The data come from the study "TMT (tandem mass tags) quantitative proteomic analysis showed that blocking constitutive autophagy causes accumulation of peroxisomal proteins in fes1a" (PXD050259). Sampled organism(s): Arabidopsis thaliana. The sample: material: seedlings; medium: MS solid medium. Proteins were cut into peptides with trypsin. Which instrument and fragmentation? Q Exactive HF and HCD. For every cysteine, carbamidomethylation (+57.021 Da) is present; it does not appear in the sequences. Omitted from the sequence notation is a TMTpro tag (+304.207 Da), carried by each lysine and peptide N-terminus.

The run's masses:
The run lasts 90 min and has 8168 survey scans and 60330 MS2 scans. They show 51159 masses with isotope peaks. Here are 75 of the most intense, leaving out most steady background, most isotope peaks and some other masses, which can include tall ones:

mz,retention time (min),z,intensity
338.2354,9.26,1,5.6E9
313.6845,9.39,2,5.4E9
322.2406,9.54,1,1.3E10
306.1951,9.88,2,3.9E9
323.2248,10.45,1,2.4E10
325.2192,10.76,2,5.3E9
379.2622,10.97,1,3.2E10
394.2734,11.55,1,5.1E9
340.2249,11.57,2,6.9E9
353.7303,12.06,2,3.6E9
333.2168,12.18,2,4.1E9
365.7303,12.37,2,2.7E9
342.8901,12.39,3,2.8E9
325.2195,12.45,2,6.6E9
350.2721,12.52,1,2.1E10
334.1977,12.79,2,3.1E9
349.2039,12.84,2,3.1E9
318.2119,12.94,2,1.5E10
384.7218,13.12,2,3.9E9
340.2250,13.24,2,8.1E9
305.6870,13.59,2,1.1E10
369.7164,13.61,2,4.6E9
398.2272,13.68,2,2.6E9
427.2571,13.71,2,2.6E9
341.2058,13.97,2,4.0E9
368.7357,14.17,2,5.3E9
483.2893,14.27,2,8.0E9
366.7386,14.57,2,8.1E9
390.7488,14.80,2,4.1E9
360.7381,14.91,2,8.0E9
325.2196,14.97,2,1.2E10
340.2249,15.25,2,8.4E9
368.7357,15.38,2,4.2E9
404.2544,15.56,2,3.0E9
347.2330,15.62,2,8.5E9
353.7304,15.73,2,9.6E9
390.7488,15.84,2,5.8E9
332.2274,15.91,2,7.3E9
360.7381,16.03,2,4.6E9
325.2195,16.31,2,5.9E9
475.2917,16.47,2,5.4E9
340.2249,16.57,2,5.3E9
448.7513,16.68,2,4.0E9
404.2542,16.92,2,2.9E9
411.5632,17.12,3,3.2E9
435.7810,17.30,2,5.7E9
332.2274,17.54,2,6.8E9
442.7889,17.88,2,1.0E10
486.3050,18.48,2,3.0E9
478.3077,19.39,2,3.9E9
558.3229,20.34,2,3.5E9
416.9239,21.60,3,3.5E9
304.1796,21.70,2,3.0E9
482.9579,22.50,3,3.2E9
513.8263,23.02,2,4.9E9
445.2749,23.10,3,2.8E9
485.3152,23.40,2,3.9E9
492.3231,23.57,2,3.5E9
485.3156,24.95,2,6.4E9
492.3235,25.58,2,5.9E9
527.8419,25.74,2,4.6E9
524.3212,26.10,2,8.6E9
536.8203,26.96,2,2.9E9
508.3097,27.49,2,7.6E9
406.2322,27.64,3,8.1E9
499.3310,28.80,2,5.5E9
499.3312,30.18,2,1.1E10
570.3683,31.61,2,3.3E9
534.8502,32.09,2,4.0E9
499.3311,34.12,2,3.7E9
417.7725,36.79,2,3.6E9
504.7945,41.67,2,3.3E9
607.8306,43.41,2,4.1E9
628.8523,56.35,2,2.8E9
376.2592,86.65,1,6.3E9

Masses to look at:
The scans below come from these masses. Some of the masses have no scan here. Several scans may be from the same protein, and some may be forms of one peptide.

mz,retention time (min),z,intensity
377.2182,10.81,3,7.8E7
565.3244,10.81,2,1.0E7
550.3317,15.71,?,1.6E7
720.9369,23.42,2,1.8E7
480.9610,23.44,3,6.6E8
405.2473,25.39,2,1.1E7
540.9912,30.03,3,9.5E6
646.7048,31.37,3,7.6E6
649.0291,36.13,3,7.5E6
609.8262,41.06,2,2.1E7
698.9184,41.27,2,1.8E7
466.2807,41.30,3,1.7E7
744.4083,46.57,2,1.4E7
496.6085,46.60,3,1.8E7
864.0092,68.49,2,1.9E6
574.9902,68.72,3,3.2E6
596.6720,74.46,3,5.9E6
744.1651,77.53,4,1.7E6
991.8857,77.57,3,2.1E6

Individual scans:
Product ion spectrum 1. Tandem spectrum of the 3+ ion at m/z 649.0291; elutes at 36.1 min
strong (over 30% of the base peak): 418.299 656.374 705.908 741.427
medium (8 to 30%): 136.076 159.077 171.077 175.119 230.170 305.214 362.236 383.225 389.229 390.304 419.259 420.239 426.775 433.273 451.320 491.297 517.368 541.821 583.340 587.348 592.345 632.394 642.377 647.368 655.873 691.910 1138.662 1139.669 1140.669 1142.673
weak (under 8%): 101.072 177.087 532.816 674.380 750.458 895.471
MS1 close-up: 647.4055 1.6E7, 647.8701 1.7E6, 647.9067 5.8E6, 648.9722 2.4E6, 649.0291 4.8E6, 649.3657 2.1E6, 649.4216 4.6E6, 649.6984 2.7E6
Top hit: DKETTQVAVTSAS (99%)
Assigned peaks: 656.374 -> b6 2+, 705.908 -> b7 2+, 741.427 -> b8 2+, 592.345 -> b5 2+, 541.821 -> b4 2+, 305.214 -> whole tag, 491.297 -> b3 2+, 583.340 -> b5-H2O 2+, 159.077 -> y2-H2O, 647.368 -> b6-H2O 2+, 420.239 -> b1, 426.775 -> b2 2+, 101.072 -> imm(Q), 177.087 -> y2, 532.816 -> b4-H2O 2+

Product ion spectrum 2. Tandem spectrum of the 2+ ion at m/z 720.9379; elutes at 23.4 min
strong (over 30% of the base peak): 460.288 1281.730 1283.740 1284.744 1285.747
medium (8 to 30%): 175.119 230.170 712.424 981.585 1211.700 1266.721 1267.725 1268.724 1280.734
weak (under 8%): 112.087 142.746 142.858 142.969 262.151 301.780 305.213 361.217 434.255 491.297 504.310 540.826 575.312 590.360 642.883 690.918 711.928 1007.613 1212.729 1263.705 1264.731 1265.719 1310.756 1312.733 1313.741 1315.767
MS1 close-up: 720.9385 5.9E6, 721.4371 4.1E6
Top hit: EKDVVSR (99%)
Assigned peaks: 460.288 -> y4, 175.119 -> y1, 712.424 -> precursor-NH3 2+, 981.585 -> b3, 1007.613 -> y6, 711.928 -> precursor-H2O 2+, 262.151 -> y2, 590.360 -> b5 2+, 112.087 -> imm(R-NH3), 434.255 -> b1, 305.213 -> whole tag, 575.312 -> y5, 540.826 -> b4 2+, 361.217 -> y3, 504.310 -> y6 2+

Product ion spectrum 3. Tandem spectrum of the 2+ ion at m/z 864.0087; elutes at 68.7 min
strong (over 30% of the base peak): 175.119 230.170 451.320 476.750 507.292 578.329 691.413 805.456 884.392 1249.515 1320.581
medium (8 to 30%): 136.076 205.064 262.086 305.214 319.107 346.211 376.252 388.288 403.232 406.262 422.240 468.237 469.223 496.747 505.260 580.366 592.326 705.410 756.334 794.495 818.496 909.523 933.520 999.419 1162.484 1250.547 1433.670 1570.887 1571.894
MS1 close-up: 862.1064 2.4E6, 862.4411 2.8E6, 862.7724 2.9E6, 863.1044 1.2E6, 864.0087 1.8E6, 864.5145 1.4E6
Top hit: TGELIDTIEK (99%)
Assigned peaks: 451.320 -> y1, 705.410 -> b4, 305.214 -> whole tag, 933.520 -> b6, 592.326 -> b3, 794.495 -> y4, 580.366 -> y2, 818.496 -> b5, 909.523 -> y5, 406.262 -> b1

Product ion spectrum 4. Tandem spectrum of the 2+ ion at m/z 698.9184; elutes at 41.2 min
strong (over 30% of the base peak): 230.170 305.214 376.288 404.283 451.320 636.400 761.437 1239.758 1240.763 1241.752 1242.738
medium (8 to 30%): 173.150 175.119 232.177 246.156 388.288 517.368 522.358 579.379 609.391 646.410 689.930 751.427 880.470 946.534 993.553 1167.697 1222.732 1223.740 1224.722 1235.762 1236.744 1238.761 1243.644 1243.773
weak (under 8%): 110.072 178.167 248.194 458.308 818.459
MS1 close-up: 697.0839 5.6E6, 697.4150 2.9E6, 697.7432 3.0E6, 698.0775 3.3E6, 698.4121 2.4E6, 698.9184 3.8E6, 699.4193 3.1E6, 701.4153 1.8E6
Top hit: VLEDGQK (99%)
Assigned peaks: 404.283 -> b1, 305.214 -> whole tag, 451.320 -> y1, 636.400 -> y3, 761.437 -> b4, 376.288 -> a1, 517.368 -> b2, 993.553 -> y6, 751.427 -> y4, 646.410 -> b3, 880.470 -> y5, 579.379 -> y2, 818.459 -> b5

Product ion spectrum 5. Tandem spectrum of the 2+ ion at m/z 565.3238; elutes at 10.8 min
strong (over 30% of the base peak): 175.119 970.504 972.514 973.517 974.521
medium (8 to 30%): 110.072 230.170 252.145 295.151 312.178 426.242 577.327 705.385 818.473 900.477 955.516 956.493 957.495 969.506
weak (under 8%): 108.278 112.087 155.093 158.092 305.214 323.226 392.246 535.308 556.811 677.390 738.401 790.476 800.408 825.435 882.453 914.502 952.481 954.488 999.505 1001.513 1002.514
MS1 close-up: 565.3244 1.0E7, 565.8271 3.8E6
Top hit: SGQQIHR (99%)
Assigned peaks: 175.119 -> y1, 110.072 -> imm(H), 705.385 -> b4, 818.473 -> b5, 295.151 -> y2-NH3, 577.327 -> b3, 312.178 -> y2, 556.811 -> precursor-NH3 2+, 158.092 -> y1-NH3, 392.246 -> b1, 535.308 -> y4-H2O, 305.214 -> whole tag, 738.401 -> y6, 677.390 -> a4, 790.476 -> a5, 112.087 -> imm(R-NH3)

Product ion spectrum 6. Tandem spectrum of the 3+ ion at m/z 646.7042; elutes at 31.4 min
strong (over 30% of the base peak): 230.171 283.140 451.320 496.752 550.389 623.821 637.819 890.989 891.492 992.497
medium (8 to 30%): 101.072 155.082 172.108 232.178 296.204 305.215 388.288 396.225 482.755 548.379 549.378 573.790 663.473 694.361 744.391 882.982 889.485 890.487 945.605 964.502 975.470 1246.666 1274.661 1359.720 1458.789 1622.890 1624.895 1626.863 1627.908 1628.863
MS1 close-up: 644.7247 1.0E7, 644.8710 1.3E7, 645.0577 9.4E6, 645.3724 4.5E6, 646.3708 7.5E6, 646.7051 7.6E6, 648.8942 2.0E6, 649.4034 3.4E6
Top hit: SREEGEPGQIVK picked at isotope +1 (90%)
Assigned peaks: 451.320 -> y1, 550.389 -> y2, 637.819 -> b9 2+, 283.140 -> internal PGQ, 496.752 -> b6 2+, 992.497 -> b6, 663.473 -> y3, 694.361 -> b10 2+, 305.215 -> whole tag, 975.470 -> b6-NH3, 964.502 -> a6, 945.605 -> y6, 101.072 -> imm(Q), 155.082 -> internal PG, 573.790 -> b8 2+, 396.225 -> internal PGQI

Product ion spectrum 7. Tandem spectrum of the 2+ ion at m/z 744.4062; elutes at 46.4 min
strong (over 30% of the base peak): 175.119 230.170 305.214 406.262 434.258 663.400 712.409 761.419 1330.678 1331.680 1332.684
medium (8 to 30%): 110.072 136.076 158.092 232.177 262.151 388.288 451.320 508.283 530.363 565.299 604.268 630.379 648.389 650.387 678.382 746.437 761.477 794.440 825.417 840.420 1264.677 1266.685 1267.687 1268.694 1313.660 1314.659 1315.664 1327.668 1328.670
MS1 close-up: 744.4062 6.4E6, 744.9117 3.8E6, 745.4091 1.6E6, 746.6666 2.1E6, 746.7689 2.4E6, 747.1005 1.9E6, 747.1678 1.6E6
Top hit: TIEIYSNSTR (90%)
Assigned peaks: 305.214 -> whole tag, 175.119 -> y1, 406.262 -> b1, 648.389 -> b3, 840.420 -> y7, 136.076 -> imm(Y), 630.379 -> b3-H2O, 761.477 -> b4, 158.092 -> y1-NH3

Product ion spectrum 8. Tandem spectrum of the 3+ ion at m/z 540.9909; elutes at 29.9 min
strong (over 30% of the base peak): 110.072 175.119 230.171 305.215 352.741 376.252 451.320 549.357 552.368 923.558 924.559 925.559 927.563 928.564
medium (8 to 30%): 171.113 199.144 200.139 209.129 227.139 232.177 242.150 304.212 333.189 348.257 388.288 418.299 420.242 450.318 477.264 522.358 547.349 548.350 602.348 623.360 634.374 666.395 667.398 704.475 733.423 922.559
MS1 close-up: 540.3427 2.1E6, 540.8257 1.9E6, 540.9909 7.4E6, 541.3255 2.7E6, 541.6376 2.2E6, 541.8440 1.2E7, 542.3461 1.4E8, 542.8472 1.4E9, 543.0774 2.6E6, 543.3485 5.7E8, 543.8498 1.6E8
Top hit: APEVTDPKR (98%)
Assigned peaks: 352.741 -> y3 2+, 175.119 -> y1, 305.215 -> whole tag, 376.252 -> b1, 704.475 -> y3, 348.257 -> a1, 602.348 -> b3, 623.360 -> y8 2+, 304.212 -> y2 2+

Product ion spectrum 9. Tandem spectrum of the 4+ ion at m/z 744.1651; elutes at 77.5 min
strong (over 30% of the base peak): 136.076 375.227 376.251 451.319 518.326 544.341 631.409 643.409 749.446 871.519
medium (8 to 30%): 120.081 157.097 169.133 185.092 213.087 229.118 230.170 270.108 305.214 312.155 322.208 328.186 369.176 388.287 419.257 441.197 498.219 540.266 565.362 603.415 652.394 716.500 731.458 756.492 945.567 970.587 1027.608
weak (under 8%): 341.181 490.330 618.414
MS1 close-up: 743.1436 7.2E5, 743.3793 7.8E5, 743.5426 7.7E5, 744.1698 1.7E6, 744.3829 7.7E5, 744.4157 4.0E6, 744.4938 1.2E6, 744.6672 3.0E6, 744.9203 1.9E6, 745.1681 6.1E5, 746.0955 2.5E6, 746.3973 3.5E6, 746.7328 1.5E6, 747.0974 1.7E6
Top hit: APAVLDVGPDVEVLADYPVPSNK (99%)
Assigned peaks: 749.446 -> y4, 643.409 -> b4, 544.341 -> b3, 451.319 -> y1, 376.251 -> b1, 871.519 -> b6, 136.076 -> imm(Y), 375.227 -> y4 2+, 652.394 -> y3, 565.362 -> y2, 305.214 -> whole tag, 970.587 -> b7, 229.118 -> internal LD, 441.197 -> internal PDVE, 213.087 -> internal PD, 270.108 -> internal GPD, 756.492 -> b5, 1027.608 -> b8, 185.092 -> internal PS, 312.155 -> internal PDV, 945.567 -> y6, 157.097 -> internal VG, 540.266 -> internal PDVEV, 328.186 -> internal VLD, 369.176 -> internal DVGP

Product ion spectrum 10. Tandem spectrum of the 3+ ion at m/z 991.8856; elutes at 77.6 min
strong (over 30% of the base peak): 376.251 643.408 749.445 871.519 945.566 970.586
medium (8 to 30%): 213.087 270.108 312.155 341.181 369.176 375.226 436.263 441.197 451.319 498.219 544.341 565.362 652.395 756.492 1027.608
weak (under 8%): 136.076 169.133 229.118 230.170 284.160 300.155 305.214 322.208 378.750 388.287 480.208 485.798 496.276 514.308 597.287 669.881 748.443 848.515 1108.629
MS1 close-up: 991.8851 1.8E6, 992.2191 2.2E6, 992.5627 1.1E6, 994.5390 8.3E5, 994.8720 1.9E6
Same neutral mass as scan 9, at another charge and at about the same time. Recurring here: scan 9's b7, b8, y1, y2, y3, y4, y4 2+ and y6.
Top hit: APAVLDVGPDVEVLADYPVPSNK (99%)
Assigned peaks: 749.445 -> y4, 871.519 -> b6, 970.586 -> b7, 376.251 -> b1, 945.566 -> y6, 643.408 -> b4, 1027.608 -> b8, 756.492 -> b5, 451.319 -> y1, 544.341 -> b3, 270.108 -> internal GPD, 441.197 -> internal PDVE, 375.226 -> y4 2+, 213.087 -> internal PD, 565.362 -> y2, 369.176 -> internal DVGP, 312.155 -> internal PDV, 652.395 -> y3, 229.118 -> internal LD, 305.214 -> whole tag, 284.160 -> internal VPS, 136.076 -> imm(Y), 1108.629 -> y7, 848.515 -> y5, 300.155 -> internal LAD, 496.276 -> internal PAVLD

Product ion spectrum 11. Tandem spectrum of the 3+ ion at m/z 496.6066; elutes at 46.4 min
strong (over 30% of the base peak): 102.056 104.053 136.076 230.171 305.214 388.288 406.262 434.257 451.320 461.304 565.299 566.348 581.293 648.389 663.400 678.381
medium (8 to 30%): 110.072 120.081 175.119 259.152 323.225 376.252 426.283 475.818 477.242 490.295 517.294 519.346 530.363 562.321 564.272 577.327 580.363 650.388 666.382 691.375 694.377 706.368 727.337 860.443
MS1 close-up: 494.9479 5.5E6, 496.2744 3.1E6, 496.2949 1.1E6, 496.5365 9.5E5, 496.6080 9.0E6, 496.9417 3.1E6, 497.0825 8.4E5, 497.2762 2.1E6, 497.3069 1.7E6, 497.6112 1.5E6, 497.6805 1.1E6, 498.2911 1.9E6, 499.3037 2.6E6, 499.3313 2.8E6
The same neutral mass as scan 7, at another charge and at about the same time. Shared peaks include scan 7's b1, b3 and y1.
Top hit: TIEIYSNSTR (99%)
Assigned peaks: 136.076 -> imm(Y), 102.056 -> imm(E), 305.214 -> whole tag, 648.389 -> b3, 406.262 -> b1, 564.272 -> y5, 727.337 -> y6, 175.119 -> y1, 519.346 -> b2, 477.242 -> y4

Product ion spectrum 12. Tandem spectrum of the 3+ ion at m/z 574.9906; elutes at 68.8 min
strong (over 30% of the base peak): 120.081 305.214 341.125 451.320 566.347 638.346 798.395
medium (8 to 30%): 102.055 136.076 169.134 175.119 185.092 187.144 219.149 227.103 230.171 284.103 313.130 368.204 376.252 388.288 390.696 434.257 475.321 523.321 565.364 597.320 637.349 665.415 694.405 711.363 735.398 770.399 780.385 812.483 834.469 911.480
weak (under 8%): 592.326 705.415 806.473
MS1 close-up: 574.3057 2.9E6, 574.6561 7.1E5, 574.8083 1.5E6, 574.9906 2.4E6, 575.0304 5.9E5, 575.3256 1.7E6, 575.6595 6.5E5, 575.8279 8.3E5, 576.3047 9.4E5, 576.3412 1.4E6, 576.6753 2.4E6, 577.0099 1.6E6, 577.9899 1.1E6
Top hit: EYNSLFVDK (99%)
Assigned peaks: 120.081 -> imm(F), 451.320 -> y1, 566.347 -> y2, 798.395 -> b4, 305.214 -> whole tag, 780.385 -> b4-H2O, 136.076 -> imm(Y), 434.257 -> b1, 711.363 -> b3, 665.415 -> y3, 597.320 -> b2, 102.055 -> imm(E), 911.480 -> b5, 770.399 -> a4, 812.483 -> y4

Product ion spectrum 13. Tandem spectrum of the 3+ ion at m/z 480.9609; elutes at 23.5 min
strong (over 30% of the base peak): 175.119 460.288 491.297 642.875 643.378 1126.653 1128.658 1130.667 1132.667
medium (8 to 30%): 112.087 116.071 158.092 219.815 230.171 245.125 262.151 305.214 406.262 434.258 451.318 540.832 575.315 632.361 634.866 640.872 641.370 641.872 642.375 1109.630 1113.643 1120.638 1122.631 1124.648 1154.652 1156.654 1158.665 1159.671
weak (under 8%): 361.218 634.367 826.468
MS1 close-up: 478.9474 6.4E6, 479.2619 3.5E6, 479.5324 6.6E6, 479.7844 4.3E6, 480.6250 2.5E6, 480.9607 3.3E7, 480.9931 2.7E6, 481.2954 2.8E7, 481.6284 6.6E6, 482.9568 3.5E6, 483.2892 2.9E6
The same neutral mass as scan 2, in a different charge state and at about the same time. Shared peaks include that scan's b1, b4 2+, y1, y2, y3, y4 and y5.
Top hit: EKDVVSR (99%)
Assigned peaks: 460.288 -> y4, 175.119 -> y1, 491.297 -> b3 2+, 158.092 -> y1-NH3, 540.832 -> b4 2+, 245.125 -> y2-NH3, 112.087 -> imm(R-NH3), 406.262 -> a1, 262.151 -> y2, 305.214 -> whole tag, 575.315 -> y5, 434.258 -> b1, 361.218 -> y3

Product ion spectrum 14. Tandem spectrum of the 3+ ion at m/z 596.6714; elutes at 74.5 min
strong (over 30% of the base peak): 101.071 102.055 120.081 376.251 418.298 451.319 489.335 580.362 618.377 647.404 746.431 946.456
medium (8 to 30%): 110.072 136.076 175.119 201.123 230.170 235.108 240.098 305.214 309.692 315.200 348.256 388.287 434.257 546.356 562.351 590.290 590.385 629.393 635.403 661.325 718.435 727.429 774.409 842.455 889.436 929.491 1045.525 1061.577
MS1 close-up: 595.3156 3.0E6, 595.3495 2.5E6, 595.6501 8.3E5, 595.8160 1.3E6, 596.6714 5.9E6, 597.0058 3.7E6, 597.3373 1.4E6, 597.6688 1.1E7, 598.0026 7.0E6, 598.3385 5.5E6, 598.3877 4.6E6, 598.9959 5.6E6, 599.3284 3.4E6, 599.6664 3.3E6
Top hit: ALEQLSDFEK (99%)
Assigned peaks: 451.319 -> y1, 120.081 -> imm(F), 618.377 -> b3, 746.431 -> b4, 489.335 -> b2, 376.251 -> b1, 580.362 -> y2, 101.071 -> imm(Q), 102.055 -> imm(E), 305.214 -> whole tag, 727.429 -> y3, 562.351 -> y2-H2O, 929.491 -> y5, 842.455 -> y4, 201.123 -> internal LS, 590.385 -> a3, 1061.577 -> b7, 348.256 -> a1
Looks chimeric with: IQTVVGDLATQGER, charge 3, m/z 597.67; its peaks: 175.119 -> y1, 546.356 -> b2, 590.290 -> y5, 647.404 -> b3, 661.325 -> y6, 774.409 -> y7, 889.436 -> y8, 946.456 -> y9, 1045.525 -> y10

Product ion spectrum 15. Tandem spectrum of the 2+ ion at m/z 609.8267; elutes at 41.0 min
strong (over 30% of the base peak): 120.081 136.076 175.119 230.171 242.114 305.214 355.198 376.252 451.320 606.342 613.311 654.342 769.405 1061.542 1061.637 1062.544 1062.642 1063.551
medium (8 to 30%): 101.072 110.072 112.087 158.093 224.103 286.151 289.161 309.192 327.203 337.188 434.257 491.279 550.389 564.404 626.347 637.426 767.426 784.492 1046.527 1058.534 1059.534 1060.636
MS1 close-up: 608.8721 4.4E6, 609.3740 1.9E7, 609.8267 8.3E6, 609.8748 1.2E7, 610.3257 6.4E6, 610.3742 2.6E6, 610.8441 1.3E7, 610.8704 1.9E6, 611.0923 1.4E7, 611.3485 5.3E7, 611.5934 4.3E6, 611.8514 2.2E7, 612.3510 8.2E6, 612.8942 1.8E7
Top hit: ATEYFQR (98%)
Assigned peaks: 175.119 -> y1, 120.081 -> imm(F), 606.342 -> b3, 613.311 -> y4, 305.214 -> whole tag, 376.252 -> b1, 136.076 -> imm(Y), 769.405 -> b4, 286.151 -> y2-NH3, 158.093 -> y1-NH3, 101.072 -> imm(Q), 112.087 -> imm(R-NH3)

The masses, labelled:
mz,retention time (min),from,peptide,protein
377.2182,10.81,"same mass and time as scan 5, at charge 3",SGQQIHR,TH2
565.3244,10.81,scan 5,SGQQIHR,TH2
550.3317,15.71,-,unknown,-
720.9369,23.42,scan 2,EKDVVSR,RPL24
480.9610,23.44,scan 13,EKDVVSR,RPL24
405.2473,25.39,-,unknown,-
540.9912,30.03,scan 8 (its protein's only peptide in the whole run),APEVTDPKR,RKL1 (rests on one peptide)
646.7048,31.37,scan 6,SREEGEPGQIVK picked at isotope +1,RPL24
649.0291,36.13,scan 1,DKETTQVAVTSAS,RPL24
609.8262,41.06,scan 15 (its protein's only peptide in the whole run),ATEYFQR,TOM20-2 (rests on one peptide)
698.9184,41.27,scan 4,VLEDGQK,RPL24
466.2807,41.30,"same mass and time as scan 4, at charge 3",VLEDGQK,RPL24
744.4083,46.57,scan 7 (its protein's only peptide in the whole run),TIEIYSNSTR,RFC2 (rests on one peptide)
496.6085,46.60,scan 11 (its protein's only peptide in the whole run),TIEIYSNSTR,RFC2 (rests on one peptide)
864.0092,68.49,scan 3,TGELIDTIEK,RPL24
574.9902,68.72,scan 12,EYNSLFVDK,PKP3
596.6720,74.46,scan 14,ALEQLSDFEK,TH2
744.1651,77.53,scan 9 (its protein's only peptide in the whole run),APAVLDVGPDVEVLADYPVPSNK,PDX2 (rests on one peptide)
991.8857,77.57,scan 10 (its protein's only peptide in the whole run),APAVLDVGPDVEVLADYPVPSNK,PDX2 (rests on one peptide)

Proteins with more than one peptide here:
- Scans 1, 2, 3, 4, 6 and 13: 5 peptides of Large ribosomal subunit protein uL24c (RPL24, P92959). These scans cover residues 117-128, 144-150, 155-161, 168-177 and 186-198 of its 198 residues.
- Scans 5 and 14: 2 peptides of Bifunctional TH2 protein, mitochondrial (TH2, F4KFT7). These scans cover residues 347-353 and 398-407 of its 617 residues.